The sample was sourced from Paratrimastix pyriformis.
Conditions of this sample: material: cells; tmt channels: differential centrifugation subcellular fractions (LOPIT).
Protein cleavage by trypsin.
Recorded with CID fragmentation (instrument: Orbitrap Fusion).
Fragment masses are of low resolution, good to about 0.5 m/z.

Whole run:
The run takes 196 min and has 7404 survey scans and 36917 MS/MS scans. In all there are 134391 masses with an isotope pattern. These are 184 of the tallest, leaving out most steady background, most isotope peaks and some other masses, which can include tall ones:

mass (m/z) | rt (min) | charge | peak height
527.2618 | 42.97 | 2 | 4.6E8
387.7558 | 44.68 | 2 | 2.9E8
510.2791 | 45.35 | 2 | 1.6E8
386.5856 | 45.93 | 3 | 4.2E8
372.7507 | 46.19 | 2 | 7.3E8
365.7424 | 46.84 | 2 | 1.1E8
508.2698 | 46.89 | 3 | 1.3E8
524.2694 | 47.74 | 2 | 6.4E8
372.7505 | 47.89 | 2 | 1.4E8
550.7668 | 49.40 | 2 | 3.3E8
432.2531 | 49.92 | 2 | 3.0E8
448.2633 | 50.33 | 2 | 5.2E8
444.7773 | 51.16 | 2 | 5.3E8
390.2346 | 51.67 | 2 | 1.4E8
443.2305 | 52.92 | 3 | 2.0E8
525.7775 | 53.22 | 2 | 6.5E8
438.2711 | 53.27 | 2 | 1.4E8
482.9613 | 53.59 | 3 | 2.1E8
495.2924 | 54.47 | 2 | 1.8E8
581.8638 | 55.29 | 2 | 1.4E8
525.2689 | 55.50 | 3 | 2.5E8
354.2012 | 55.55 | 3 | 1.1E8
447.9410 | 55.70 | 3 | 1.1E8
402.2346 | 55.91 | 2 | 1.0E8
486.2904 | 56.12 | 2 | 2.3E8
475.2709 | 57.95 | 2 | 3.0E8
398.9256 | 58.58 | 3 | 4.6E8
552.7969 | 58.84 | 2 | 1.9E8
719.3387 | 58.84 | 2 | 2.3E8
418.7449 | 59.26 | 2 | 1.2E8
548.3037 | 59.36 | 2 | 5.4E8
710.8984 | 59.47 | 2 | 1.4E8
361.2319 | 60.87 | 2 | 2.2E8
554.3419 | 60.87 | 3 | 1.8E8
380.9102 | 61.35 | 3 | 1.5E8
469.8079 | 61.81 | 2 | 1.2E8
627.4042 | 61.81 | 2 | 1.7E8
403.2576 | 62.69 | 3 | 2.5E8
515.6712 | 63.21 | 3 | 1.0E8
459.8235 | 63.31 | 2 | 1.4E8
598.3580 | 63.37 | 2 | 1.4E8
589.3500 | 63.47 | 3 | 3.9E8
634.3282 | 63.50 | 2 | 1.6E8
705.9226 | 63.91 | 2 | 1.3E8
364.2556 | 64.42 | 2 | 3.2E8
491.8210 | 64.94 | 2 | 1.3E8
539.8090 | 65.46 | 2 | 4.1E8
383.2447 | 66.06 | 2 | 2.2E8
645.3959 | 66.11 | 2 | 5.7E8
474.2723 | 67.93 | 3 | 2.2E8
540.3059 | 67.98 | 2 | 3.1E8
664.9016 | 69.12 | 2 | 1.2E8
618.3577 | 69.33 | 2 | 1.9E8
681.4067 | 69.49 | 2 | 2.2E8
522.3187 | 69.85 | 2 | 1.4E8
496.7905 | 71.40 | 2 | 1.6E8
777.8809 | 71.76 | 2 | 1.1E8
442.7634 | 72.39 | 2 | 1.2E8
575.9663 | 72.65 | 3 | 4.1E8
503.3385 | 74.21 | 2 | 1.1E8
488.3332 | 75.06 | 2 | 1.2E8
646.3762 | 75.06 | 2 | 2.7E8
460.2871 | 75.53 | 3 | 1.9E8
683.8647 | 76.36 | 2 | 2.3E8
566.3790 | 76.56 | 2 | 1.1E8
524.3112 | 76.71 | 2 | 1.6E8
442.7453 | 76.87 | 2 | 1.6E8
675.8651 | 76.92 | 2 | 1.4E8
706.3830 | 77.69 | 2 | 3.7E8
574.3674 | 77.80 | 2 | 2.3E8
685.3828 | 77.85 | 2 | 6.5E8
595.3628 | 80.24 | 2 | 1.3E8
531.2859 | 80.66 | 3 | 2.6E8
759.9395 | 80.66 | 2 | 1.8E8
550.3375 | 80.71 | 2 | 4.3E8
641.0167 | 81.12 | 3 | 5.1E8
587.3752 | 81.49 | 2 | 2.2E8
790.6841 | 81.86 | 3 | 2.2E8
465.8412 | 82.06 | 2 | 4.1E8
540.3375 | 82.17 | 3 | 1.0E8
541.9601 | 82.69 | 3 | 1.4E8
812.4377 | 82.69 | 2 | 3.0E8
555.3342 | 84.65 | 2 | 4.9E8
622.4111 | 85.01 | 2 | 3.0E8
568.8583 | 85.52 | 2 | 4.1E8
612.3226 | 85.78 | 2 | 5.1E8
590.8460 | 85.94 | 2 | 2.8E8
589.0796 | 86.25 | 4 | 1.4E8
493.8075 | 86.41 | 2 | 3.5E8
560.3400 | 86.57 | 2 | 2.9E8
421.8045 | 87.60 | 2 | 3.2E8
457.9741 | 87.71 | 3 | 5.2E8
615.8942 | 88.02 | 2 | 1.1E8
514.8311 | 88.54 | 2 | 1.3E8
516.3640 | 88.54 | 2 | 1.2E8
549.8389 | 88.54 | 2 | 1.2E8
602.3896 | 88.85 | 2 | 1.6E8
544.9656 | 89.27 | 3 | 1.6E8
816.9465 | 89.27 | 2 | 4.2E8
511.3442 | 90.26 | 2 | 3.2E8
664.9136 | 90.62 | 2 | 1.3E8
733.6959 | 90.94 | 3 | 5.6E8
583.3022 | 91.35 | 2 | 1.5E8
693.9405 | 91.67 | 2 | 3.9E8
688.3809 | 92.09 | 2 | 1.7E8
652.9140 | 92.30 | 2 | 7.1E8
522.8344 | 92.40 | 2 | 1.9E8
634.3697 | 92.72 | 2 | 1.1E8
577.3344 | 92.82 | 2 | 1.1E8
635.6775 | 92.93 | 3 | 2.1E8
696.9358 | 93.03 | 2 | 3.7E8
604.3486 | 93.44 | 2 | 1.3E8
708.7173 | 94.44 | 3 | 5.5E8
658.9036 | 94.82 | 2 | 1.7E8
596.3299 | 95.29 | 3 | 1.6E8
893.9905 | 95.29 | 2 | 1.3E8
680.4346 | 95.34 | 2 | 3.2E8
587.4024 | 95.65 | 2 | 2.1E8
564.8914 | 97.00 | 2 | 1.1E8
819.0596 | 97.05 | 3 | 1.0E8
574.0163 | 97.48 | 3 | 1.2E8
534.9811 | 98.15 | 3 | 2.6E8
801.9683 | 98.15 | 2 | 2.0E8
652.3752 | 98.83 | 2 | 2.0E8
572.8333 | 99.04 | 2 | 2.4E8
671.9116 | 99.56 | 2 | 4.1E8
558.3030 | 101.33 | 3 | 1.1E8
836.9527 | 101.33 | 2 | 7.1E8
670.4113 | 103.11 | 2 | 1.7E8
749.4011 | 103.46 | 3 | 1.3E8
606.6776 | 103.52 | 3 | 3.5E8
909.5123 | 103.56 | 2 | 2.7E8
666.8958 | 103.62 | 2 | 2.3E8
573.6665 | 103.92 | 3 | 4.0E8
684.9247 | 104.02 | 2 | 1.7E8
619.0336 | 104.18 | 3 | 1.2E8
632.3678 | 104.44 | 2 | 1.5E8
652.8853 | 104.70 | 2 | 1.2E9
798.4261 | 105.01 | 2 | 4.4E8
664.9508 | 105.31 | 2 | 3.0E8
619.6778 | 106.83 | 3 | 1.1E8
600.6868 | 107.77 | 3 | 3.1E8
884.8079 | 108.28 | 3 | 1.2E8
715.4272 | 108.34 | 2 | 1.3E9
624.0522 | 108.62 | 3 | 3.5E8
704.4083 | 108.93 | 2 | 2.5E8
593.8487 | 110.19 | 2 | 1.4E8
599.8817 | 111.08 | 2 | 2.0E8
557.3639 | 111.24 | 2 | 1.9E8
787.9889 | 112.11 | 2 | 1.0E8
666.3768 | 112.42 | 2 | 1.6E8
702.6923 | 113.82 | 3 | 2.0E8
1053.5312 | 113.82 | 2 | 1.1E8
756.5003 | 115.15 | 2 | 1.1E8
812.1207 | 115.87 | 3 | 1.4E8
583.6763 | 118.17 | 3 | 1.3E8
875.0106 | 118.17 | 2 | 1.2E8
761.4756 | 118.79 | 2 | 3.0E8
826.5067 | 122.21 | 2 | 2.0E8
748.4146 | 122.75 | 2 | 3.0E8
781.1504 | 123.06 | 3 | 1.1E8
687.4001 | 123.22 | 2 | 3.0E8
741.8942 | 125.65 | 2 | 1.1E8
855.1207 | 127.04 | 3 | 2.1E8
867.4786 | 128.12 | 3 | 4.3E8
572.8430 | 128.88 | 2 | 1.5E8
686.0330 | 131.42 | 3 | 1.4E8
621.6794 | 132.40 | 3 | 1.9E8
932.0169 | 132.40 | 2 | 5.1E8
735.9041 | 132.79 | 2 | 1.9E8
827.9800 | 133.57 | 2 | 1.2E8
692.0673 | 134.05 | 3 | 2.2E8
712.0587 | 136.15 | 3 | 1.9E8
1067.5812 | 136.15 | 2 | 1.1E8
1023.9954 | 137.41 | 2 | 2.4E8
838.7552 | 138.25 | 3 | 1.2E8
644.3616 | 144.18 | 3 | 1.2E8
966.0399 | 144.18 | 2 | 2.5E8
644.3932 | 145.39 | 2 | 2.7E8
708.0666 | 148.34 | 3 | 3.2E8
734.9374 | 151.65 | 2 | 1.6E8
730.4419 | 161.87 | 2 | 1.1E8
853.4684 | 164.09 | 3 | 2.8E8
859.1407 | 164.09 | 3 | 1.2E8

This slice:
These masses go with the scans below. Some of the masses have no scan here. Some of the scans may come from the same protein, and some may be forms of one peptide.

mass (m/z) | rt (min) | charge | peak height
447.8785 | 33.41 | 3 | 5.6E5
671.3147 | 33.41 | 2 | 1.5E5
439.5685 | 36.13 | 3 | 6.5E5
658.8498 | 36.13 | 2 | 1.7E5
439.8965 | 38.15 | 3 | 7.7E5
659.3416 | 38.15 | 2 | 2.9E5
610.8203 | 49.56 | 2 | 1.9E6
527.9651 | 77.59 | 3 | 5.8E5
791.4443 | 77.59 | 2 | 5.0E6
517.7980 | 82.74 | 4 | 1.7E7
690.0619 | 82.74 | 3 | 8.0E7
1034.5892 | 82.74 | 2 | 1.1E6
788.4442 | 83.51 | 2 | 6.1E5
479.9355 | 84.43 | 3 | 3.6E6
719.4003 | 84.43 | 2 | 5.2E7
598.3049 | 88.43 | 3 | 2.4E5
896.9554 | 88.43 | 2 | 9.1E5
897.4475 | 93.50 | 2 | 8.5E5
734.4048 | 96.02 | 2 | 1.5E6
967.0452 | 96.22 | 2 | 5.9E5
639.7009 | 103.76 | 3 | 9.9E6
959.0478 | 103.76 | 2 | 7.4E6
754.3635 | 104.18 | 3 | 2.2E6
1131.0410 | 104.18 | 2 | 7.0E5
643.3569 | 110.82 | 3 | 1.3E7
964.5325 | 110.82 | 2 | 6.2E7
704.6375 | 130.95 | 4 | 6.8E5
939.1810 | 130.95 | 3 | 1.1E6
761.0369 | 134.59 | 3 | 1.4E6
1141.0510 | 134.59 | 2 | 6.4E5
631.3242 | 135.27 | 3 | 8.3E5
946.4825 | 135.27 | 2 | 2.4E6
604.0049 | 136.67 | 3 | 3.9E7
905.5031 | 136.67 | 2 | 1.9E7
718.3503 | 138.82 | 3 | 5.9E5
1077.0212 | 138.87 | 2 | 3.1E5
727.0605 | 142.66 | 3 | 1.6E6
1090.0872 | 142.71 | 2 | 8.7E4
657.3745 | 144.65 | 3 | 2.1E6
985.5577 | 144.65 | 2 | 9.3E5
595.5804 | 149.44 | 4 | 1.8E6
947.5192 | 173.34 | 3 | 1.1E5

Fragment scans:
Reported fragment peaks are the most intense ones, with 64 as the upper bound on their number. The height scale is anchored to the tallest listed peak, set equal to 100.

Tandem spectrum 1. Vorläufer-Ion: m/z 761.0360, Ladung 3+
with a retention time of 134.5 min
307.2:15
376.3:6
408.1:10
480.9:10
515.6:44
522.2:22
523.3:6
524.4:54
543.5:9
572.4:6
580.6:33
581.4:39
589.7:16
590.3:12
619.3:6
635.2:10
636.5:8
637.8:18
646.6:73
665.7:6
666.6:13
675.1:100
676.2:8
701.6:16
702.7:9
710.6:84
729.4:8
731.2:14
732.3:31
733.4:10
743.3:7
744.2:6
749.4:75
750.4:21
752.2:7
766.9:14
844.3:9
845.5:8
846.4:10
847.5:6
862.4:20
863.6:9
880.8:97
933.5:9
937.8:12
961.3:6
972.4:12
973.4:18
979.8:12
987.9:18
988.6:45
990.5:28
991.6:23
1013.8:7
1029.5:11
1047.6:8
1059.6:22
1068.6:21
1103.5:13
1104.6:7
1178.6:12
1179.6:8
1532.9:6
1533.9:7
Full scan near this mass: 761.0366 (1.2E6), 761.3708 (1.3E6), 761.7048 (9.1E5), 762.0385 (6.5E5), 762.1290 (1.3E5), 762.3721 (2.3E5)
Best hit: [TMT6plex]-GAC[Carbamidomethyl]TLNNSMLGAININTC[Carbamidomethyl]Q 0.99
From: dihydropyrimidine dehydrogenase (NADP(+)) (PAPYR_2780, A0ABQ8UP25)
Identified fragments: [(307.2, "y2"), (408.1, "y3"), (480.9, "b7 2+"), (522.2, "y4"), (523.3, "y4 13C"), (524.4, "b8 2+"), (589.7, "b9 2+"), (619.3, "b4"), (635.2, "y5"), (646.6, "b10 2+"), (675.1, "b11 2+"), (701.6, "b12-H2O 2+"), (710.6, "b12 2+"), (731.2, "y6-H2O"), (732.3, "b5 or y6-NH3"), (749.4, "y6"), (750.4, "y6 13C"), (766.9, "b13 2+"), (846.4, "b6"), (847.5, "b6 13C"), (862.4, "y7"), (863.6, "y7 13C"), (880.8, "b15 2+"), (933.5, "y8"), (937.8, "b16 2+"), (973.4, "y9-NH3"), (987.9, "b17 2+"), (990.5, "y9"), (1029.5, "b8-H2O"), (1047.6, "b8"), (1103.5, "y10"), (1104.6, "y10 13C"), (1178.6, "b9"), (1179.6, "b9 13C"), (1532.9, "b13")]

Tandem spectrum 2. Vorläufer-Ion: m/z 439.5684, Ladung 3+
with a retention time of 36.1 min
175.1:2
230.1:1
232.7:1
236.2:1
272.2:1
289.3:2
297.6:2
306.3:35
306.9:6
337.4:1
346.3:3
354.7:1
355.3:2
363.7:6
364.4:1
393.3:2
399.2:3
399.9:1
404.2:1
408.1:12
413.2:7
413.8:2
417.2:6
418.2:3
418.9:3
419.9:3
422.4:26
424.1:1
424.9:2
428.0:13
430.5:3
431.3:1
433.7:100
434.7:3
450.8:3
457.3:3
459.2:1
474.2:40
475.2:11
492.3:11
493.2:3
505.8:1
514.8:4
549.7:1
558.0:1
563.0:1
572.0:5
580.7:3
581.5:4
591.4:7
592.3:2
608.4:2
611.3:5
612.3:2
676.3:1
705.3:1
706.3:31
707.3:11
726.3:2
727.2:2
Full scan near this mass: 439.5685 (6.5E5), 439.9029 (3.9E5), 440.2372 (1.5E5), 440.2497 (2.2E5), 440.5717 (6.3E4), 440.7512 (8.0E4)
Best hit: [TMT6plex]-YVVDHGQNR 0.99
From: dihydropyrimidine dehydrogenase (NADP(+)) (PAPYR_2780, A0ABQ8UP25)
Identified fragments: [(175.1, "y1"), (306.3, "y5 2+"), (363.7, "y6 2+"), (393.3, "b1"), (399.2, "y3-H2O"), (417.2, "y3"), (422.4, "b5 2+"), (433.7, "prec-H2O 3+"), (450.8, "b6 2+"), (474.2, "y4"), (475.2, "y4 13C"), (492.3, "b2"), (493.2, "b2 13C"), (514.8, "b7 2+"), (572.0, "b8 2+"), (591.4, "b3"), (592.3, "b3 13C"), (611.3, "y5"), (612.3, "y5 13C"), (706.3, "b4"), (707.3, "b4 13C"), (726.3, "y6")]

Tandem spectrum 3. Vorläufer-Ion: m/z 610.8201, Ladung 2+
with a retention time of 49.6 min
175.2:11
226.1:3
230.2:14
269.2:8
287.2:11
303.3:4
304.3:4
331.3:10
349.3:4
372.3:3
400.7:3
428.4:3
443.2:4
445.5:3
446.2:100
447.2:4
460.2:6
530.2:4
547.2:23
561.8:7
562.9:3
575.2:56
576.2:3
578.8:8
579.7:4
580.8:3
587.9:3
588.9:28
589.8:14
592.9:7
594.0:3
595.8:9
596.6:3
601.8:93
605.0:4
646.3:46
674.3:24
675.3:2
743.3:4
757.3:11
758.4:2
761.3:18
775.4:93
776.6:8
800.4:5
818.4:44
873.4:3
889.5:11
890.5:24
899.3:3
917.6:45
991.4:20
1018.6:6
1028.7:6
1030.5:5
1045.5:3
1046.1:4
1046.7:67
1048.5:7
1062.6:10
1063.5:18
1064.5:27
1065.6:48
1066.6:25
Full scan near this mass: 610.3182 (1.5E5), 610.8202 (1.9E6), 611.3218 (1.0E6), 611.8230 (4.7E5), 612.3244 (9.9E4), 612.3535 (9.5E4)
Best hit: [TMT6plex]-TDEVSGVER 0.99
From: dihydropyrimidine dehydrogenase (NADP(+)) (PAPYR_2780, A0ABQ8UP25)
Identified fragments: [(175.2, "y1"), (287.2, "y2-NH3"), (303.3, "a1"), (304.3, "y2"), (331.3, "b1"), (443.2, "y4-NH3"), (446.2, "b2"), (447.2, "b2 13C"), (460.2, "y4"), (530.2, "y5-NH3"), (547.2, "y5 or a3"), (575.2, "b3"), (576.2, "b3 13C"), (601.8, "prec-H2O 2+"), (646.3, "y6"), (674.3, "b4"), (675.3, "b4 13C"), (743.3, "b5-H2O"), (757.3, "y7-H2O"), (761.3, "b5"), (775.4, "y7"), (800.4, "b6-H2O"), (818.4, "b6"), (873.4, "y8-NH3"), (889.5, "a7"), (890.5, "y8"), (917.6, "b7"), (1018.6, "a8"), (1046.7, "b8")]

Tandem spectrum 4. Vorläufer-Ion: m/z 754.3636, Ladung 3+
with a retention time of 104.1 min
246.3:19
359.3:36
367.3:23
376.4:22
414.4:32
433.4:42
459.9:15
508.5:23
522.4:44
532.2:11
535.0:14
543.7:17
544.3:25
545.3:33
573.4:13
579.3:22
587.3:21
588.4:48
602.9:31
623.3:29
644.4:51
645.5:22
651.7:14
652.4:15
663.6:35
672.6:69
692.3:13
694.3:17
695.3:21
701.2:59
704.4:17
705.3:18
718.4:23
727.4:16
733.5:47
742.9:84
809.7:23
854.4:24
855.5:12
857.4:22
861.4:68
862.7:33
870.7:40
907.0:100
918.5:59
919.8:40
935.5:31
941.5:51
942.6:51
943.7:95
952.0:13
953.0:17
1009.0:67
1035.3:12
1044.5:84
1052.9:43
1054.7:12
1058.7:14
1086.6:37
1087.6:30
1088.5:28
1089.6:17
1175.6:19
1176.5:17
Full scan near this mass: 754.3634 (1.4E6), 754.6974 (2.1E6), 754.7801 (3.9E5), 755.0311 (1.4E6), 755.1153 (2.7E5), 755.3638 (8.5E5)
Best hit: [TMT6plex]-IAMVGC[Carbamidomethyl]GPASM[Oxidation]SC[Carbamidomethyl]ATYLAR 0.99
From: dihydropyrimidine dehydrogenase (NADP(+)) (PAPYR_2780, A0ABQ8UP25)
Identified fragments: [(246.3, "y2"), (359.3, "y3"), (414.4, "b2"), (459.9, "b7 2+"), (508.5, "b8 2+"), (522.4, "y4"), (535.0, "b9-H2O 2+"), (587.3, "b10 2+"), (588.4, "y10 2+"), (623.3, "y5"), (644.4, "b4"), (645.5, "b4 13C"), (672.6, "y12 2+"), (694.3, "y6"), (695.3, "b12-H2O 2+"), (701.2, "y13 2+"), (704.4, "b12 2+"), (809.7, "y15 2+"), (854.4, "y7"), (855.5, "y7 13C"), (861.4, "b6"), (870.7, "b15 2+"), (918.5, "b7"), (941.5, "y8"), (952.0, "b16 2+"), (1086.6, "b9"), (1087.6, "b9 13C"), (1175.6, "y10"), (1176.5, "y10 13C")]

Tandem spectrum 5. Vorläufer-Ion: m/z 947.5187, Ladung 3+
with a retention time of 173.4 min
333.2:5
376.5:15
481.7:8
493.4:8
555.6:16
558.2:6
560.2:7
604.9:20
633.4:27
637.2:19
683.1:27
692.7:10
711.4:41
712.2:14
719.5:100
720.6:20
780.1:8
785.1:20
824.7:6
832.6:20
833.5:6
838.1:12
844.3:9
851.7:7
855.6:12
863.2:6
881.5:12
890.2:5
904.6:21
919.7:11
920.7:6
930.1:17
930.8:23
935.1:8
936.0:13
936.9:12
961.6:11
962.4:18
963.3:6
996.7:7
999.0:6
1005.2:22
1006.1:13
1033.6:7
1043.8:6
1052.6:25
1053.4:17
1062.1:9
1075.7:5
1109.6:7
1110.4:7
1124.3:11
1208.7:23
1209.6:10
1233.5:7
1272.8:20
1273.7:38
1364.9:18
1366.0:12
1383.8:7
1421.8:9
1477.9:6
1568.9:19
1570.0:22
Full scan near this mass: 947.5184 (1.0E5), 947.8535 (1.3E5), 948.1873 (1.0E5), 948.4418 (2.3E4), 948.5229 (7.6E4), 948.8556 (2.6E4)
Best hit: [TMT6plex]-DQGFDAVFVGVGFPAANSIPVFK[TMT6plex] 0.99
From: dihydropyrimidine dehydrogenase (NADP(+)) (PAPYR_2780, A0ABQ8UP25)
Identified fragments: [(376.5, "y1"), (637.2, "y10 2+"), (683.1, "b11 2+"), (711.4, "b12 2+"), (719.5, "y4"), (720.6, "y4 13C"), (785.1, "b13 2+"), (824.7, "b14-H2O 2+"), (832.6, "y5"), (863.2, "b6"), (904.6, "b16 2+"), (919.7, "y6"), (920.7, "y6 13C"), (961.6, "b17 2+"), (962.4, "b7"), (963.3, "b7 13C"), (1005.2, "b18 2+"), (1033.6, "y7"), (1052.6, "b19-H2O 2+"), (1109.6, "b8"), (1208.7, "b9"), (1209.6, "b9 13C"), (1233.5, "b22 2+"), (1272.8, "y10"), (1364.9, "b11"), (1366.0, "b11 13C"), (1421.8, "b12"), (1568.9, "b13"), (1570.0, "b13 13C")]

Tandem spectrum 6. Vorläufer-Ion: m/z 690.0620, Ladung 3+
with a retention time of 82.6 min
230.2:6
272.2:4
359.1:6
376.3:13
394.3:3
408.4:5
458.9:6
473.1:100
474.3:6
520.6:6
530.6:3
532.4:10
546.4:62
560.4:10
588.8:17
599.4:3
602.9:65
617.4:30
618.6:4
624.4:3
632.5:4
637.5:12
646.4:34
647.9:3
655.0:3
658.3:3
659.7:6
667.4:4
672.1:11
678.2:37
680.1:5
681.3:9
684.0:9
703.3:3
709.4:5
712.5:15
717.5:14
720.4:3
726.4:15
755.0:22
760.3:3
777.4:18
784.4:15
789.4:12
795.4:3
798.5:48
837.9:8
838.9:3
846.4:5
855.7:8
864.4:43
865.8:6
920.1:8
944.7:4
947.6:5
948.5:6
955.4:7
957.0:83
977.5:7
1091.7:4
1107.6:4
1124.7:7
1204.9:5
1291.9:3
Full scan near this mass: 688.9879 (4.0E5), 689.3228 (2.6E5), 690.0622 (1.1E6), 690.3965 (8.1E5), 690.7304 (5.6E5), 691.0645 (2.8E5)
Best hit: [TMT6plex]-EK[TMT6plex]VEFISC[Carbamidomethyl]GSPK[TMT6plex] 0.99
From: dihydropyrimidine dehydrogenase (NADP(+)) (PAPYR_2780, A0ABQ8UP25)
Identified fragments: [(376.3, "y1"), (408.4, "b3 2+"), (473.1, "b4 2+"), (546.4, "b5 2+"), (560.4, "y3"), (599.4, "y4-H2O"), (602.9, "b6 2+"), (617.4, "y4"), (637.5, "b7-H2O 2+"), (646.4, "b7 2+"), (684.0, "prec-H2O 3+"), (717.5, "b8-H2O 2+"), (726.4, "b8 2+"), (755.0, "b9 2+"), (777.4, "y5"), (789.4, "b10-H2O 2+"), (798.5, "b10 2+"), (837.9, "b11-H2O 2+"), (855.7, "y11 2+"), (864.4, "y6"), (977.5, "y7"), (1091.7, "b5"), (1107.6, "y8-NH3"), (1204.9, "b6"), (1291.9, "b7")]

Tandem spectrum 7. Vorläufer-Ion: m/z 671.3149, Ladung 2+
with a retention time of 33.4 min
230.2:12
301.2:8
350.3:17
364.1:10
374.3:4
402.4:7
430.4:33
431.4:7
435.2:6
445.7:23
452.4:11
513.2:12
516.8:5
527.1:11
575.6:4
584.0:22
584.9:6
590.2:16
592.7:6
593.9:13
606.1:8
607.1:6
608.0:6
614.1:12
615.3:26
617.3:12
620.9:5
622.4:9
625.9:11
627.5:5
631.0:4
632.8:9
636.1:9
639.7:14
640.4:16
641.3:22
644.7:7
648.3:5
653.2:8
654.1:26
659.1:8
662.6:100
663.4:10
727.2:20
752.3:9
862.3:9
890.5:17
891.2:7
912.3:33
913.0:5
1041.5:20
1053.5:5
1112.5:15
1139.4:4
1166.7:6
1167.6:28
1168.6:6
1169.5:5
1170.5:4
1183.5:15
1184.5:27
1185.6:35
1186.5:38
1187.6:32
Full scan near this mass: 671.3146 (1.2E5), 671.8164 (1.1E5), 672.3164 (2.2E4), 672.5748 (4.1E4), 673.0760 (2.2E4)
Best hit: [TMT6plex]-AEC[Carbamidomethyl]HYYNR 0.99
From: dihydropyrimidine dehydrogenase (NADP(+)) (PAPYR_2780, A0ABQ8UP25)
Identified fragments: [(301.2, "b1"), (402.4, "a2"), (430.4, "b2"), (431.4, "b2 13C"), (435.2, "y3-NH3"), (445.7, "b5 2+"), (452.4, "y3"), (590.2, "b3"), (615.3, "y4"), (662.6, "prec-H2O 2+"), (727.2, "b4"), (752.3, "y5"), (890.5, "b5"), (912.3, "y6"), (1041.5, "y7"), (1053.5, "b6"), (1167.6, "b7"), (1168.6, "b7 13C")]

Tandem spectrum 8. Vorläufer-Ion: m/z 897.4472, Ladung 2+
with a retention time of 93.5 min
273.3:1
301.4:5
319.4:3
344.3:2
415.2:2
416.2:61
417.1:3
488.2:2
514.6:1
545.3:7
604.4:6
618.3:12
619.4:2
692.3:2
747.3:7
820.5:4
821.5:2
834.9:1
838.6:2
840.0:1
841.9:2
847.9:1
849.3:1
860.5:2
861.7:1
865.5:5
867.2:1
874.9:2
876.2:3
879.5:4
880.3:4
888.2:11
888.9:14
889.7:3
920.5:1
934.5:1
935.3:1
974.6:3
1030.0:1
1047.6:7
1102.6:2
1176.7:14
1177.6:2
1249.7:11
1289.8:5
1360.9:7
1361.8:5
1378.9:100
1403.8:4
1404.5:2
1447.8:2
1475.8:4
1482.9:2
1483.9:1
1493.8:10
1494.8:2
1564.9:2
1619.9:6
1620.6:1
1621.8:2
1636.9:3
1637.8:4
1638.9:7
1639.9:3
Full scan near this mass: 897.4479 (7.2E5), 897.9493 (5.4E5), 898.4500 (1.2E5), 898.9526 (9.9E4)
Best hit: [TMT6plex]-AN[Deamidated]EFQNIELNSER 0.98
From: dihydropyrimidine dehydrogenase (NADP(+)) (PAPYR_2780, A0ABQ8UP25)
Identified fragments: [(273.3, "a1"), (301.4, "b1"), (416.2, "b2"), (417.1, "b2 13C"), (545.3, "b3"), (618.3, "y5"), (619.4, "y5 13C"), (820.5, "b5"), (821.5, "b5 13C"), (860.5, "y7"), (861.7, "y7 13C"), (888.9, "prec-H2O 2+"), (934.5, "b6"), (974.6, "y8"), (1047.6, "b7"), (1176.7, "b8"), (1177.6, "b8 13C"), (1249.7, "y10"), (1289.8, "b9"), (1360.9, "y11-H2O"), (1378.9, "y11"), (1403.8, "b10"), (1475.8, "y12-H2O"), (1493.8, "y12"), (1494.8, "y12 13C"), (1619.9, "b12")]

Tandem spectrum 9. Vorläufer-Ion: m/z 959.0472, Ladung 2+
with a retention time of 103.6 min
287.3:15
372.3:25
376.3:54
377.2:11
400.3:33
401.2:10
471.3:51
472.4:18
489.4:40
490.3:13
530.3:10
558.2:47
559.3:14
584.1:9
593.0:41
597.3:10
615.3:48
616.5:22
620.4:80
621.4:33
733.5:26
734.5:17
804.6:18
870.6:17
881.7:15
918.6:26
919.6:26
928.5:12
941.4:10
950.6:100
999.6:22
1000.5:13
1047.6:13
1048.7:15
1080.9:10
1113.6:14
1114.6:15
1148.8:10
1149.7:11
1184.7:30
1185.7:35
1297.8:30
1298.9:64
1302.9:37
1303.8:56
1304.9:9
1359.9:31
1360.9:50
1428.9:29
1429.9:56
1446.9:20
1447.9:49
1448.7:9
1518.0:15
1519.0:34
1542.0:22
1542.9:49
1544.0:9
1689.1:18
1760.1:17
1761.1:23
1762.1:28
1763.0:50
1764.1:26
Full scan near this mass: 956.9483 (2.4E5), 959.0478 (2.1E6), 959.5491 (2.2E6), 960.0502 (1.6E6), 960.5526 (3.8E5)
Best hit: [TMT6plex]-GLASGPGTENAIMIK[TMT6plex] 0.99
From: dihydropyrimidine dehydrogenase (NADP(+)) (PAPYR_2780, A0ABQ8UP25)
Identified fragments: [(287.3, "b1"), (372.3, "a2"), (376.3, "y1"), (377.2, "y1 13C"), (400.3, "b2"), (401.2, "b2 13C"), (471.3, "b3"), (472.4, "b3 13C"), (489.4, "y2"), (490.3, "y2 13C"), (530.3, "a4"), (558.2, "b4"), (559.3, "b4 13C"), (597.3, "b5-H2O"), (615.3, "b5"), (616.5, "b5 13C"), (620.4, "y3"), (621.4, "y3 13C"), (733.5, "y4"), (804.6, "y5"), (870.6, "b8"), (918.6, "y6"), (999.6, "b9"), (1000.5, "b9 13C"), (1047.6, "y7"), (1113.6, "b10"), (1148.8, "y8"), (1184.7, "b11"), (1297.8, "b12"), (1302.9, "y10"), (1359.9, "y11"), (1428.9, "b13"), (1446.9, "y12"), (1518.0, "y13"), (1542.0, "b14")]

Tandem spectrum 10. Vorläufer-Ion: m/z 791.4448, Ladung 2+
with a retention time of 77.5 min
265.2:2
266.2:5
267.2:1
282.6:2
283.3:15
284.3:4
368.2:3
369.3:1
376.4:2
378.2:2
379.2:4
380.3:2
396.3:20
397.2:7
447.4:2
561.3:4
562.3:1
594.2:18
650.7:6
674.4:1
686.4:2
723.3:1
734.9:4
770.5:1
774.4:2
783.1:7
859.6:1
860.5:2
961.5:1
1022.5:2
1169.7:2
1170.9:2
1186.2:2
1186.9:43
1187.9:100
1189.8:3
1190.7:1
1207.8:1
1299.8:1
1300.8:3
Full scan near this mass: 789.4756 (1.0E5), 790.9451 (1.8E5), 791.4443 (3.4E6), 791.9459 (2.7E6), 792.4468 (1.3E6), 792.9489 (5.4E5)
Best hit: NPAIPETANLNAK[TMT6plex] 0.99
From: dihydropyrimidine dehydrogenase (NADP(+)) (PAPYR_2780, A0ABQ8UP25)
Identified fragments: [(265.2, "b3-H2O"), (266.2, "b3-NH3"), (283.3, "b3"), (368.2, "a4"), (376.4, "y1"), (378.2, "b4-H2O"), (379.2, "b4-NH3"), (396.3, "b4"), (397.2, "b4 13C"), (447.4, "y2"), (561.3, "y3"), (562.3, "y3 13C"), (594.2, "y9 2+"), (650.7, "y10 2+"), (1186.9, "y9"), (1189.8, "b12-NH3"), (1190.7, "b12-NH3 13C")]

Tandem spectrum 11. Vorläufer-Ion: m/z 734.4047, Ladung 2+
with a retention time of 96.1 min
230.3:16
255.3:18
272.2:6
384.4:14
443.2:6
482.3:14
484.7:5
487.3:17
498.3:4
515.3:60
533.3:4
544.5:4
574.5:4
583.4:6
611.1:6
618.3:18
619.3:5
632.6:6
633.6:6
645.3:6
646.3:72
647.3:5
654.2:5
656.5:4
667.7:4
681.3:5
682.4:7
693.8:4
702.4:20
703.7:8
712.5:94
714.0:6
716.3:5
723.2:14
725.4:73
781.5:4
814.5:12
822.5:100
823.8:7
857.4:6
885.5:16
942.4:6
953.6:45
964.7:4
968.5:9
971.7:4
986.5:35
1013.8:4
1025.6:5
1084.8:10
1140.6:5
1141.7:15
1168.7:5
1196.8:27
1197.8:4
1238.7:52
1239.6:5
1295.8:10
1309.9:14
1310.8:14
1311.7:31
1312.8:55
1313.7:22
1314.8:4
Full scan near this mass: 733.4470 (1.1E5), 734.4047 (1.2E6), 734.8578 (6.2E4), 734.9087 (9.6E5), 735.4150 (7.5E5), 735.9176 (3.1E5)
Best hit: [TMT6plex]-PGMMPAATPLPR 0.99
From: dihydropyrimidine dehydrogenase (NADP(+)) (PAPYR_2780, A0ABQ8UP25)
Identified fragments: [(255.3, "y2-NH3"), (272.2, "y2"), (384.4, "b2"), (482.3, "y4"), (487.3, "a3"), (515.3, "b3"), (583.4, "y5"), (618.3, "a4"), (646.3, "b4"), (647.3, "b4 13C"), (814.5, "b6"), (822.5, "y8"), (885.5, "b7"), (953.6, "y9"), (968.5, "b8-H2O"), (986.5, "b8"), (1084.8, "y10"), (1141.7, "y11"), (1168.7, "a10"), (1196.8, "b10"), (1197.8, "b10 13C")]

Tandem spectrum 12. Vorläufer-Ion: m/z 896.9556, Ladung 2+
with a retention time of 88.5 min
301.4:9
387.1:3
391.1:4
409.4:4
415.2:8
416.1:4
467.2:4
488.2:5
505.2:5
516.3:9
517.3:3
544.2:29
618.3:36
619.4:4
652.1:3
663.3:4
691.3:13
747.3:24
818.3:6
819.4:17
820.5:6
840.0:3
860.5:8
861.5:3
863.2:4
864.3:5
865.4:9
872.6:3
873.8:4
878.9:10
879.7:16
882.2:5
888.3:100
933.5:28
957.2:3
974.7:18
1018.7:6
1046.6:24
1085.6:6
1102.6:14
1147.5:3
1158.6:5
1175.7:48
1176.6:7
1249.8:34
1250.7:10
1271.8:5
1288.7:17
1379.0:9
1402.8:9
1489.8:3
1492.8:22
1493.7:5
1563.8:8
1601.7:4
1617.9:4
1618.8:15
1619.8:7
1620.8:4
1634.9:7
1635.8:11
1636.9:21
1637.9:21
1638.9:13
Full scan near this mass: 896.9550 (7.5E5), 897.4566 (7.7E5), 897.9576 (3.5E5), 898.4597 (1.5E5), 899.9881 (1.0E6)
Relative to scan 8, the neutral mass is about 0.98 Da lighter. The peaks in common include that scan's b1, y5, y7, y8, y10 and y11.
Best hit: [TMT6plex]-ANEFQNIELNSER 0.99
From: dihydropyrimidine dehydrogenase (NADP(+)) (PAPYR_2780, A0ABQ8UP25)
Identified fragments: [(301.4, "b1"), (387.1, "a2"), (391.1, "y3"), (415.2, "b2"), (505.2, "y4"), (516.3, "a3"), (544.2, "b3"), (618.3, "y5"), (619.4, "y5 13C"), (663.3, "a4"), (691.3, "b4"), (747.3, "y6"), (819.4, "b5"), (820.5, "b5 13C"), (860.5, "y7"), (861.5, "y7 13C"), (888.3, "prec-H2O 2+"), (933.5, "b6"), (974.7, "y8"), (1046.6, "b7"), (1085.6, "y9-NH3"), (1102.6, "y9"), (1158.6, "b8-NH3"), (1175.7, "b8"), (1176.6, "b8 13C"), (1249.8, "y10"), (1250.7, "y10 13C"), (1271.8, "b9-NH3"), (1288.7, "b9"), (1379.0, "y11"), (1402.8, "b10"), (1489.8, "b11"), (1492.8, "y12"), (1493.7, "y12 13C"), (1618.8, "b12"), (1619.8, "b12 13C")]

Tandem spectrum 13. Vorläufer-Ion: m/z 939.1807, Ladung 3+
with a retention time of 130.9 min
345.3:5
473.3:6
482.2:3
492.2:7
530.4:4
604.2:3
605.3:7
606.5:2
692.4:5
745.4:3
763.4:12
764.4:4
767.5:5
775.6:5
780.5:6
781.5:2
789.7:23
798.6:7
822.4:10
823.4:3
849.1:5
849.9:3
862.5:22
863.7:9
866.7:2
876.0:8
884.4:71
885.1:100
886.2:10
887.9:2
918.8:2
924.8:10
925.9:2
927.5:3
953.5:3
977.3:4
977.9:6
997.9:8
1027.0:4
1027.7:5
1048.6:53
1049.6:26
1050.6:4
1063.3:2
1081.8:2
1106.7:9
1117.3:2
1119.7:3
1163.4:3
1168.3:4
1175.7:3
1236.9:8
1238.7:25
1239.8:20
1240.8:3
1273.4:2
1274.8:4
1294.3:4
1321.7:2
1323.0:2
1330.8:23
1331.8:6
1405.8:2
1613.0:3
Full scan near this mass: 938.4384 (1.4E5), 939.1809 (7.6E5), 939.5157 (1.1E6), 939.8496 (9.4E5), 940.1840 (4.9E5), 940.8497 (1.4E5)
Compared with scan 11, the neutral mass is about 1347.73 Da heavier. Recurring here: scan 11's y4, y8 and y9.
Best hit: [TMT6plex]-DFLSAVAN[Deamidated]ATK[TMT6plex]PGMMPAATPLPR 0.99
From: dihydropyrimidine dehydrogenase (NADP(+)) (PAPYR_2780, A0ABQ8UP25)
Identified fragments: [(345.3, "b1"), (482.2, "y4"), (492.2, "b2"), (605.3, "b3"), (606.5, "b3 13C"), (692.4, "b4"), (745.4, "b5-H2O"), (763.4, "b5"), (764.4, "b5 13C"), (780.5, "b11-H2O 2+"), (789.7, "b11 2+ or y13-H2O 2+"), (798.6, "y13 2+"), (822.4, "y8"), (823.4, "y8 13C"), (849.1, "y14 2+"), (862.5, "b6"), (863.7, "b6 13C"), (866.7, "b13 2+"), (884.4, "y15 2+"), (953.5, "y9"), (997.9, "b15 2+"), (1027.0, "y18 2+"), (1048.6, "b8"), (1049.6, "b8 13C"), (1117.3, "b18 2+"), (1119.7, "b9"), (1238.7, "y12"), (1239.8, "y12 13C")]

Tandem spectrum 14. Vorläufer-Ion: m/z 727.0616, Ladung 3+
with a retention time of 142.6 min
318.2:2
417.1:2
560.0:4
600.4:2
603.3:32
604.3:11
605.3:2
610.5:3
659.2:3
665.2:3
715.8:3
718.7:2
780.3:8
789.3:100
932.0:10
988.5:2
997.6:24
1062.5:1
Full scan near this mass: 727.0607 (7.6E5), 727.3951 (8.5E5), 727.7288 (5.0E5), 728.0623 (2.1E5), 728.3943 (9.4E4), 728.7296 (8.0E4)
Best hit: [TMT6plex]-DFLSAVANATK[TMT6plex]PGMMPA 0.85
From: dihydropyrimidine dehydrogenase (NADP(+)) (PAPYR_2780, A0ABQ8UP25)
Identified fragments: [(318.2, "y3"), (560.0, "b9 2+"), (603.3, "y6"), (604.3, "y6 13C"), (610.5, "b10 2+"), (659.2, "y11 2+"), (780.3, "b11-H2O 2+"), (789.3, "b11 2+")]

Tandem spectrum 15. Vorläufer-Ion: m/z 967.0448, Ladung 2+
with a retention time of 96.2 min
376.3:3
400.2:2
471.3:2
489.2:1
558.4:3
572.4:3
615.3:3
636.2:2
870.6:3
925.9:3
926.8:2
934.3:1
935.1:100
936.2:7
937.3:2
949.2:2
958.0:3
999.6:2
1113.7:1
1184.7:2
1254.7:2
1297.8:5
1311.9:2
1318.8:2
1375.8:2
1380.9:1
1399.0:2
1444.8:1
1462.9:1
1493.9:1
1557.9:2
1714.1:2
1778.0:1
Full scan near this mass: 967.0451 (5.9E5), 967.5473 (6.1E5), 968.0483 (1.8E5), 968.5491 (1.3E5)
Compared with scan 9, the neutral mass is about 16.00 Da heavier. The peaks in common include that scan's b4, b5, b8, b9, b10, b11, b12 and y1. Moved by the same mass: scan 9's b14 to 1557.9, y10 to 1318.8.
Best hit: [TMT6plex]-GLASGPGTENAIM[Oxidation]IK[TMT6plex] 0.99
From: dihydropyrimidine dehydrogenase (NADP(+)) (PAPYR_2780, A0ABQ8UP25)
Identified fragments: [(376.3, "y1"), (471.3, "b3"), (558.4, "b4"), (615.3, "b5"), (870.6, "b8"), (958.0, "prec-H2O 2+"), (999.6, "b9"), (1113.7, "b10"), (1184.7, "b11"), (1297.8, "b12"), (1318.8, "y10"), (1557.9, "b14")]

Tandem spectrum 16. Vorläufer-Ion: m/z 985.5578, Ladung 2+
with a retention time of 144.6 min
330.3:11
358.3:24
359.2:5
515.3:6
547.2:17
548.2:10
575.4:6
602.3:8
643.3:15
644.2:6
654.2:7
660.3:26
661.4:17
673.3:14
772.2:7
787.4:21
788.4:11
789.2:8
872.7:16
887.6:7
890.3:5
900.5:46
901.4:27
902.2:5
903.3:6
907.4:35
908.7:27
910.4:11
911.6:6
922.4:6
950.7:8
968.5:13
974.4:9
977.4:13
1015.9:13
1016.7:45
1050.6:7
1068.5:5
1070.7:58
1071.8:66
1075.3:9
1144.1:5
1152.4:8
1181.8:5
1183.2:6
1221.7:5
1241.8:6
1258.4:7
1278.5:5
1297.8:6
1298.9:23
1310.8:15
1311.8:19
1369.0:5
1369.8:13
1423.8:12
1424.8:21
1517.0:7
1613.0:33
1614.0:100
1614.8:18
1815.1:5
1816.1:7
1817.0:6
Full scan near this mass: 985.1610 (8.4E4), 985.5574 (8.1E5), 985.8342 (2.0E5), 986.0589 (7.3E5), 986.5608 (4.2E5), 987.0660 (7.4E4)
Best hit: [TMT6plex]-QPFAGGIPAIEIPQFR 0.99
From: dihydropyrimidine dehydrogenase (NADP(+)) (PAPYR_2780, A0ABQ8UP25)
Identified fragments: [(330.3, "a1"), (358.3, "b1"), (359.2, "b1 13C"), (547.2, "y4"), (602.3, "b3"), (643.3, "y5-NH3"), (644.2, "y5-NH3 13C"), (660.3, "y5"), (673.3, "b4"), (787.4, "b6"), (788.4, "b6 13C"), (872.7, "a7"), (900.5, "b7"), (901.4, "b7 13C"), (1050.6, "b9-H2O"), (1068.5, "b9"), (1070.7, "y9"), (1181.8, "b10"), (1297.8, "y12"), (1310.8, "b11"), (1423.8, "b12"), (1613.0, "y15")]

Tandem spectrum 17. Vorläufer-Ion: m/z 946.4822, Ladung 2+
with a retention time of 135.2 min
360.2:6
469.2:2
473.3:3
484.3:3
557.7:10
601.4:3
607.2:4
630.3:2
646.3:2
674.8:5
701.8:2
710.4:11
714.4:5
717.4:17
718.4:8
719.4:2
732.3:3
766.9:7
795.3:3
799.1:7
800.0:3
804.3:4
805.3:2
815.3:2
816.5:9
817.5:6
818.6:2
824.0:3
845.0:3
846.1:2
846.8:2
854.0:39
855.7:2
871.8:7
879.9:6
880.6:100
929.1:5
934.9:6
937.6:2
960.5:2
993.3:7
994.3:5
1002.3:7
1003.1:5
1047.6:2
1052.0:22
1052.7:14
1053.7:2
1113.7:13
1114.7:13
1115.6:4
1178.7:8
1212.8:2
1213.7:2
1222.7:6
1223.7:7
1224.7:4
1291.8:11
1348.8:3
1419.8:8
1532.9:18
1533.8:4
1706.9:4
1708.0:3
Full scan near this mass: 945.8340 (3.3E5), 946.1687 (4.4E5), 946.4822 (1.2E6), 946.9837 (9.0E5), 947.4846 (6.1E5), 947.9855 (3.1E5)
Against scan 1, the neutral mass is about 389.14 Da lighter. The peaks in common include that scan's b8, b9 and b13. Moved by the same mass: scan 1's y6 to 360.2 (y3 here), y7 to 473.3 (y4 here).
Best hit: [TMT6plex]-GAC[Carbamidomethyl]TLNNSMLGAININ 0.90
From: dihydropyrimidine dehydrogenase (NADP(+)) (PAPYR_2780, A0ABQ8UP25)
Identified fragments: [(360.2, "y3"), (473.3, "y4"), (937.6, "prec-H2O 2+"), (960.5, "b7"), (1047.6, "b8"), (1178.7, "b9"), (1291.8, "b10"), (1348.8, "b11"), (1419.8, "b12"), (1532.9, "b13"), (1533.8, "b13 13C")]

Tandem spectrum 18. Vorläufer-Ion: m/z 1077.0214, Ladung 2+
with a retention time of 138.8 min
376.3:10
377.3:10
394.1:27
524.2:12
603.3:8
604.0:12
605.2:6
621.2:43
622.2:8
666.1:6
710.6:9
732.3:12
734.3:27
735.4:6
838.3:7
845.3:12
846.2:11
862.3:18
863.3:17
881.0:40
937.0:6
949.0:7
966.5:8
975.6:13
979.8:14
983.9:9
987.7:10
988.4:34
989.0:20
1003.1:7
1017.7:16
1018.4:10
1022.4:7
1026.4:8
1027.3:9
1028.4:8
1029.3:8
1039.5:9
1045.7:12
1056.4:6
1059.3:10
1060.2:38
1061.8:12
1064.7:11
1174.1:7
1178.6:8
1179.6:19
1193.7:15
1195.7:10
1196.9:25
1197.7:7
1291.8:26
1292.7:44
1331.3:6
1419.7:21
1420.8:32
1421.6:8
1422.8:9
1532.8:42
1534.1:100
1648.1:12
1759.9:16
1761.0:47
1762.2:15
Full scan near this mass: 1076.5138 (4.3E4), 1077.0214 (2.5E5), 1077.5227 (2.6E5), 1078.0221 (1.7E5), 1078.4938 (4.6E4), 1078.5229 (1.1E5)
Against scan 1, this peptide measures about 128.06 Da lighter. Recurring here: that scan's b9 and b13. Shifted by that mass: that scan's y4 to 394.1 (y3 here), y6 to 621.2 (y5 here), y7 to 734.3 (y6 here), y9 to 862.3 (y8 here), y10 to 975.6 (y9 here).
Best hit: [TMT6plex]-GAC[Carbamidomethyl]TLNNSMLGAININTC[Carbamidomethyl] 0.90
From: dihydropyrimidine dehydrogenase (NADP(+)) (PAPYR_2780, A0ABQ8UP25)
Identified fragments: [(376.3, "y3-H2O"), (394.1, "y3"), (603.3, "y5-H2O"), (621.2, "y5"), (622.2, "y5 13C"), (732.3, "b5"), (734.3, "y6"), (735.4, "y6 13C"), (845.3, "y8-NH3"), (862.3, "y8"), (975.6, "y9"), (1178.6, "b9"), (1193.7, "y11"), (1291.8, "b10"), (1419.7, "b12"), (1532.8, "b13"), (1759.9, "b15")]

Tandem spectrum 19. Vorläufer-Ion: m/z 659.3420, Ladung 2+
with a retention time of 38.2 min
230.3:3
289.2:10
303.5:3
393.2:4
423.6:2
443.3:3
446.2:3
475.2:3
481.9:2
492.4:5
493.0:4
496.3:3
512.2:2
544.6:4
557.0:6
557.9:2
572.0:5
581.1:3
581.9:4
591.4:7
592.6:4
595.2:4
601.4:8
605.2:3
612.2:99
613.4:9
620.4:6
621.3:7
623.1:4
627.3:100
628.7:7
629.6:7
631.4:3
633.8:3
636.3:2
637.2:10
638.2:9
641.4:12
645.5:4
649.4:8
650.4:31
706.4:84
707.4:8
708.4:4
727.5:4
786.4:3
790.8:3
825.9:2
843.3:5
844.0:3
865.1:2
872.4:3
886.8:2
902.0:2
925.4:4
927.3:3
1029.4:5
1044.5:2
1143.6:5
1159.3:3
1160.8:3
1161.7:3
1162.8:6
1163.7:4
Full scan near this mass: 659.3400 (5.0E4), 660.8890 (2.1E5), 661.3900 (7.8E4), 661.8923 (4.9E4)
Against scan 2, this peptide measures about 0.99 Da heavier. The peaks in common include that scan's b1, b2, b3 and b4.
Best hit: [TMT6plex]-YVVDHGQ[Deamidated]NR 0.95
From: dihydropyrimidine dehydrogenase (NADP(+)) (PAPYR_2780, A0ABQ8UP25)
Identified fragments: [(289.2, "y2"), (393.2, "b1"), (475.2, "y4"), (492.4, "b2"), (591.4, "b3"), (595.2, "y5-NH3"), (612.2, "y5"), (613.4, "y5 13C"), (650.4, "prec-H2O 2+"), (706.4, "b4"), (707.4, "b4 13C"), (925.4, "y8"), (1029.4, "b7"), (1143.6, "b8")]

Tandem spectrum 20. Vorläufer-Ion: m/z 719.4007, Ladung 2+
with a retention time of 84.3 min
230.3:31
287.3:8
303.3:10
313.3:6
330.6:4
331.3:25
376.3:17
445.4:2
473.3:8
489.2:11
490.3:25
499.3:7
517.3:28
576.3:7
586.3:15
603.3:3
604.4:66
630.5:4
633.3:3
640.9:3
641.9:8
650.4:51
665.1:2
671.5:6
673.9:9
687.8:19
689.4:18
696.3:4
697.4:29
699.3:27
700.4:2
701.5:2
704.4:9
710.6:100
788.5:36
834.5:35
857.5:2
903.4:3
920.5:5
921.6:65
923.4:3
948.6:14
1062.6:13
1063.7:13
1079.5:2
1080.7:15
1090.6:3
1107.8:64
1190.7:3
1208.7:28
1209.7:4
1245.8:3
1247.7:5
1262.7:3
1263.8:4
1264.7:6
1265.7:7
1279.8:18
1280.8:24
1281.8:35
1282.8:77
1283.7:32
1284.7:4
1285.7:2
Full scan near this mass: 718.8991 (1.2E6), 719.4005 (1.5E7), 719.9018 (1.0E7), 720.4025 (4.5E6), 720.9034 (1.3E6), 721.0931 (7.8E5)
Best hit: [TMT6plex]-TWSIAC[Carbamidomethyl]NK[TMT6plex] 0.99
From: dihydropyrimidine dehydrogenase (NADP(+)) (PAPYR_2780, A0ABQ8UP25)
Identified fragments: [(303.3, "a1"), (331.3, "b1"), (376.3, "y1"), (473.3, "y2-NH3"), (489.2, "a2"), (490.3, "y2"), (499.3, "b2-H2O"), (517.3, "b2"), (576.3, "a3"), (586.3, "b3-H2O"), (604.4, "b3"), (633.3, "y3-NH3"), (650.4, "y3"), (704.4, "y4-NH3"), (710.6, "prec-H2O 2+"), (788.5, "b5"), (834.5, "y5"), (903.4, "y6-H2O"), (920.5, "a6"), (921.6, "y6"), (948.6, "b6"), (1062.6, "b7"), (1090.6, "y7-NH3"), (1107.8, "y7")]

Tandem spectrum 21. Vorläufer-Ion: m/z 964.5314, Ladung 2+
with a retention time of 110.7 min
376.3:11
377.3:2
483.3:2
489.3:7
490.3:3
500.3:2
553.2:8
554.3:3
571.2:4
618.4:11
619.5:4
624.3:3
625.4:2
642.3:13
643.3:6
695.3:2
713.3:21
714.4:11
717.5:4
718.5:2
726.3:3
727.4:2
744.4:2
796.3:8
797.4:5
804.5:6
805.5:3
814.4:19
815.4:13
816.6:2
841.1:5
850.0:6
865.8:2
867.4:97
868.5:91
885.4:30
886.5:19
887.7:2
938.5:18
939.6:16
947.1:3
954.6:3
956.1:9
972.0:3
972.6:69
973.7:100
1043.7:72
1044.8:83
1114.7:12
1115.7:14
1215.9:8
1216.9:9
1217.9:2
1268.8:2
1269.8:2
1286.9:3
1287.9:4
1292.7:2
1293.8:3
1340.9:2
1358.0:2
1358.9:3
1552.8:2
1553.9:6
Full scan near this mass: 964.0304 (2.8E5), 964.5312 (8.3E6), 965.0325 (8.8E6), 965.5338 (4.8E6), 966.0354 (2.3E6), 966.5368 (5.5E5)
Best hit: [Acetyl]-STPATAAATAAPASVEIK[TMT6plex] 0.99
From: dihydropyrimidine dehydrogenase (NADP(+)) (PAPYR_2780, A0ABQ8UP25)
Identified fragments: [(376.3, "y1"), (377.3, "y1 13C"), (489.3, "y2"), (490.3, "y2 13C"), (500.3, "b5"), (553.2, "b6-H2O"), (554.3, "b6-H2O 13C"), (571.2, "b6"), (618.4, "y3"), (619.5, "y3 13C"), (624.3, "b7-H2O"), (642.3, "b7"), (643.3, "b7 13C"), (695.3, "b8-H2O"), (713.3, "b8"), (714.4, "b8 13C"), (717.5, "y4"), (718.5, "y4 13C"), (796.3, "b9-H2O"), (797.4, "b9-H2O 13C"), (804.5, "y5"), (805.5, "y5 13C"), (814.4, "b9"), (867.4, "b10-H2O"), (885.4, "b10"), (886.5, "b10 13C"), (938.5, "b11-H2O"), (954.6, "y7-H2O"), (972.6, "y7"), (1043.7, "y8"), (1114.7, "y9"), (1268.8, "y11-H2O"), (1269.8, "y11-NH3"), (1286.9, "y11"), (1292.7, "b15-H2O"), (1552.8, "b17")]

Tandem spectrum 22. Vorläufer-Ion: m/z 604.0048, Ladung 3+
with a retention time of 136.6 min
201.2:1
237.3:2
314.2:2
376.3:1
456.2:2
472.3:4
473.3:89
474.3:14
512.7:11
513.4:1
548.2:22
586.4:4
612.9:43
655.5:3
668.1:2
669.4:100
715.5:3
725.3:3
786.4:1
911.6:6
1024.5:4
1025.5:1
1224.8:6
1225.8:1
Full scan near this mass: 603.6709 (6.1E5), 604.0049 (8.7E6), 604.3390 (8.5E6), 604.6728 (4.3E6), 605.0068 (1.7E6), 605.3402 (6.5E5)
Best hit: [TMT6plex]-NMSYWLAEIPK[TMT6plex] 0.99
From: dihydropyrimidine dehydrogenase (NADP(+)) (PAPYR_2780, A0ABQ8UP25)
Identified fragments: [(376.3, "y1"), (473.3, "y2"), (474.3, "y2 13C"), (512.7, "b6 2+"), (548.2, "b7 2+"), (586.4, "y3"), (612.9, "b8 2+"), (669.4, "b9 2+"), (715.5, "y4"), (725.3, "b4"), (786.4, "y5"), (911.6, "b5"), (1024.5, "b6"), (1025.5, "b6 13C"), (1224.8, "b8"), (1225.8, "b8 13C")]

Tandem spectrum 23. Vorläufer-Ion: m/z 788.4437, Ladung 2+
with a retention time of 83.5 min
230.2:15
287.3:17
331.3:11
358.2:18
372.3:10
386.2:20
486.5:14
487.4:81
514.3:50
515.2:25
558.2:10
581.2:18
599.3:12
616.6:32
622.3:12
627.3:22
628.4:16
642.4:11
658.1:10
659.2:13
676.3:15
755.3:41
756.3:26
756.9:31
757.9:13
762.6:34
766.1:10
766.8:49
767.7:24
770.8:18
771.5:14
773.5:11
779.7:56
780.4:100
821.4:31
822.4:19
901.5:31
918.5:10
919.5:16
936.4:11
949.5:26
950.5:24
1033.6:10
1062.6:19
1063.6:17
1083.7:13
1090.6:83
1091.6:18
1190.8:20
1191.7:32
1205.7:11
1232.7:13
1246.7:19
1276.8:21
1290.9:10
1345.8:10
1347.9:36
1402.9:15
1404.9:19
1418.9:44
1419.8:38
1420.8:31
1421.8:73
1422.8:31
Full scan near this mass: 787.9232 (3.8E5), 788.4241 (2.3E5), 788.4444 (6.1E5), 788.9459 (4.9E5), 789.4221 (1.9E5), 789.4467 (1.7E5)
Best hit: [TMT6plex]-GVQIQYNQALGR 0.99
From: dihydropyrimidine dehydrogenase (NADP(+)) (PAPYR_2780, A0ABQ8UP25)
Identified fragments: [(287.3, "b1"), (358.2, "a2"), (386.2, "b2"), (514.3, "b3"), (599.3, "a4"), (627.3, "b4"), (658.1, "y6"), (755.3, "b5"), (779.7, "prec-H2O 2+"), (780.4, "prec-NH3 2+"), (821.4, "y7"), (822.4, "y7 13C"), (918.5, "b6"), (949.5, "y8"), (1062.6, "y9"), (1190.8, "y10")]

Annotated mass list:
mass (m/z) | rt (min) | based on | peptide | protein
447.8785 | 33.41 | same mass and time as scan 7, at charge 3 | [TMT6plex]-AEC[Carbamidomethyl]HYYNR | dihydropyrimidine dehydrogenase (NADP(+)) (A0ABQ8UP25)
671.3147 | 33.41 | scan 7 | [TMT6plex]-AEC[Carbamidomethyl]HYYNR | dihydropyrimidine dehydrogenase (NADP(+)) (A0ABQ8UP25)
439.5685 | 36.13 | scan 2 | [TMT6plex]-YVVDHGQNR | dihydropyrimidine dehydrogenase (NADP(+)) (A0ABQ8UP25)
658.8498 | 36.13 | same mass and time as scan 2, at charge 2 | [TMT6plex]-YVVDHGQNR | dihydropyrimidine dehydrogenase (NADP(+)) (A0ABQ8UP25)
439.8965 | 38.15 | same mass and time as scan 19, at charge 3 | [TMT6plex]-YVVDHGQ[Deamidated]NR | dihydropyrimidine dehydrogenase (NADP(+)) (A0ABQ8UP25)
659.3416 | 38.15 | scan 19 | [TMT6plex]-YVVDHGQ[Deamidated]NR | dihydropyrimidine dehydrogenase (NADP(+)) (A0ABQ8UP25)
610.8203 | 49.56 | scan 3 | [TMT6plex]-TDEVSGVER | dihydropyrimidine dehydrogenase (NADP(+)) (A0ABQ8UP25)
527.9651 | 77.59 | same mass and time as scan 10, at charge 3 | NPAIPETANLNAK[TMT6plex] | dihydropyrimidine dehydrogenase (NADP(+)) (A0ABQ8UP25)
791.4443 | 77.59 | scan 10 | NPAIPETANLNAK[TMT6plex] | dihydropyrimidine dehydrogenase (NADP(+)) (A0ABQ8UP25)
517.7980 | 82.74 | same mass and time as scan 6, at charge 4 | [TMT6plex]-EK[TMT6plex]VEFISC[Carbamidomethyl]GSPK[TMT6plex] | dihydropyrimidine dehydrogenase (NADP(+)) (A0ABQ8UP25)
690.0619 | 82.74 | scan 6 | [TMT6plex]-EK[TMT6plex]VEFISC[Carbamidomethyl]GSPK[TMT6plex] | dihydropyrimidine dehydrogenase (NADP(+)) (A0ABQ8UP25)
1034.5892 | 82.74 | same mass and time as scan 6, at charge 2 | [TMT6plex]-EK[TMT6plex]VEFISC[Carbamidomethyl]GSPK[TMT6plex] | dihydropyrimidine dehydrogenase (NADP(+)) (A0ABQ8UP25)
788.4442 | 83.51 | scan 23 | [TMT6plex]-GVQIQYNQALGR | dihydropyrimidine dehydrogenase (NADP(+)) (A0ABQ8UP25)
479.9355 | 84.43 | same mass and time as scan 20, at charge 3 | [TMT6plex]-TWSIAC[Carbamidomethyl]NK[TMT6plex] | dihydropyrimidine dehydrogenase (NADP(+)) (A0ABQ8UP25)
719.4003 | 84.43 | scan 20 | [TMT6plex]-TWSIAC[Carbamidomethyl]NK[TMT6plex] | dihydropyrimidine dehydrogenase (NADP(+)) (A0ABQ8UP25)
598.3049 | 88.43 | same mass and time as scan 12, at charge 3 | [TMT6plex]-ANEFQNIELNSER | dihydropyrimidine dehydrogenase (NADP(+)) (A0ABQ8UP25)
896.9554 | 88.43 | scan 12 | [TMT6plex]-ANEFQNIELNSER | dihydropyrimidine dehydrogenase (NADP(+)) (A0ABQ8UP25)
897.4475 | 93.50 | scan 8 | [TMT6plex]-AN[Deamidated]EFQNIELNSER | dihydropyrimidine dehydrogenase (NADP(+)) (A0ABQ8UP25)
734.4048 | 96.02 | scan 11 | [TMT6plex]-PGMMPAATPLPR | dihydropyrimidine dehydrogenase (NADP(+)) (A0ABQ8UP25)
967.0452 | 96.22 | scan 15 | [TMT6plex]-GLASGPGTENAIM[Oxidation]IK[TMT6plex] | dihydropyrimidine dehydrogenase (NADP(+)) (A0ABQ8UP25)
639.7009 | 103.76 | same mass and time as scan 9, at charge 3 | [TMT6plex]-GLASGPGTENAIMIK[TMT6plex] | dihydropyrimidine dehydrogenase (NADP(+)) (A0ABQ8UP25)
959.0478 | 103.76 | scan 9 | [TMT6plex]-GLASGPGTENAIMIK[TMT6plex] | dihydropyrimidine dehydrogenase (NADP(+)) (A0ABQ8UP25)
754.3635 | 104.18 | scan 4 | [TMT6plex]-IAMVGC[Carbamidomethyl]GPASM[Oxidation]SC[Carbamidomethyl]ATYLAR | dihydropyrimidine dehydrogenase (NADP(+)) (A0ABQ8UP25)
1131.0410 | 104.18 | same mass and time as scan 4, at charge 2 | [TMT6plex]-IAMVGC[Carbamidomethyl]GPASM[Oxidation]SC[Carbamidomethyl]ATYLAR | dihydropyrimidine dehydrogenase (NADP(+)) (A0ABQ8UP25)
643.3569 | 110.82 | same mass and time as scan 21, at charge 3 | [Acetyl]-STPATAAATAAPASVEIK[TMT6plex] | dihydropyrimidine dehydrogenase (NADP(+)) (A0ABQ8UP25)
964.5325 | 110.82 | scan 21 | [Acetyl]-STPATAAATAAPASVEIK[TMT6plex] | dihydropyrimidine dehydrogenase (NADP(+)) (A0ABQ8UP25)
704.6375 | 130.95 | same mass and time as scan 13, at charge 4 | [TMT6plex]-DFLSAVAN[Deamidated]ATK[TMT6plex]PGMMPAATPLPR | dihydropyrimidine dehydrogenase (NADP(+)) (A0ABQ8UP25)
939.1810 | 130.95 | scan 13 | [TMT6plex]-DFLSAVAN[Deamidated]ATK[TMT6plex]PGMMPAATPLPR | dihydropyrimidine dehydrogenase (NADP(+)) (A0ABQ8UP25)
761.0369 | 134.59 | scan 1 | [TMT6plex]-GAC[Carbamidomethyl]TLNNSMLGAININTC[Carbamidomethyl]Q | dihydropyrimidine dehydrogenase (NADP(+)) (A0ABQ8UP25)
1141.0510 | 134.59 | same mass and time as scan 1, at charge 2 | [TMT6plex]-GAC[Carbamidomethyl]TLNNSMLGAININTC[Carbamidomethyl]Q | dihydropyrimidine dehydrogenase (NADP(+)) (A0ABQ8UP25)
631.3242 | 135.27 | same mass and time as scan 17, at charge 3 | [TMT6plex]-GAC[Carbamidomethyl]TLNNSMLGAININ | dihydropyrimidine dehydrogenase (NADP(+)) (A0ABQ8UP25)
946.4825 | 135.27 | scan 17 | [TMT6plex]-GAC[Carbamidomethyl]TLNNSMLGAININ | dihydropyrimidine dehydrogenase (NADP(+)) (A0ABQ8UP25)
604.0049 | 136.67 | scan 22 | [TMT6plex]-NMSYWLAEIPK[TMT6plex] | dihydropyrimidine dehydrogenase (NADP(+)) (A0ABQ8UP25)
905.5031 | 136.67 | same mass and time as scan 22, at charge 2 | [TMT6plex]-NMSYWLAEIPK[TMT6plex] | dihydropyrimidine dehydrogenase (NADP(+)) (A0ABQ8UP25)
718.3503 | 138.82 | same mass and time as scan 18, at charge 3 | [TMT6plex]-GAC[Carbamidomethyl]TLNNSMLGAININTC[Carbamidomethyl] | dihydropyrimidine dehydrogenase (NADP(+)) (A0ABQ8UP25)
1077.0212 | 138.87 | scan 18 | [TMT6plex]-GAC[Carbamidomethyl]TLNNSMLGAININTC[Carbamidomethyl] | dihydropyrimidine dehydrogenase (NADP(+)) (A0ABQ8UP25)
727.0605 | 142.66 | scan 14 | [TMT6plex]-DFLSAVANATK[TMT6plex]PGMMPA | dihydropyrimidine dehydrogenase (NADP(+)) (A0ABQ8UP25)
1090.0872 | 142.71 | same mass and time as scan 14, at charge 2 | [TMT6plex]-DFLSAVANATK[TMT6plex]PGMMPA | dihydropyrimidine dehydrogenase (NADP(+)) (A0ABQ8UP25)
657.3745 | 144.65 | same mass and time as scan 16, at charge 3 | [TMT6plex]-QPFAGGIPAIEIPQFR | dihydropyrimidine dehydrogenase (NADP(+)) (A0ABQ8UP25)
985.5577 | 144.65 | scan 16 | [TMT6plex]-QPFAGGIPAIEIPQFR | dihydropyrimidine dehydrogenase (NADP(+)) (A0ABQ8UP25)
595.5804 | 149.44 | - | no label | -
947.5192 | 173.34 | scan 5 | [TMT6plex]-DQGFDAVFVGVGFPAANSIPVFK[TMT6plex] | dihydropyrimidine dehydrogenase (NADP(+)) (A0ABQ8UP25)

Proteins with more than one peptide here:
- Scans 1, 2, 3, 4, 5, 6, 7, 8, 9, 10, 11, 12, 13, 14, 15, 16, 17, 18, 19, 20, 21, 22 and 23: 20 peptides of dihydropyrimidine dehydrogenase (NADP(+)) (PAPYR_2780, A0ABQ8UP25). These scans cover residues 2-19, 39-55, 137-155, 172-203, 215-230, 247-258, 267-289, 302-324, 377-388, 413-421, 450-457, 539-553 and 588-611 of its 1051 residues.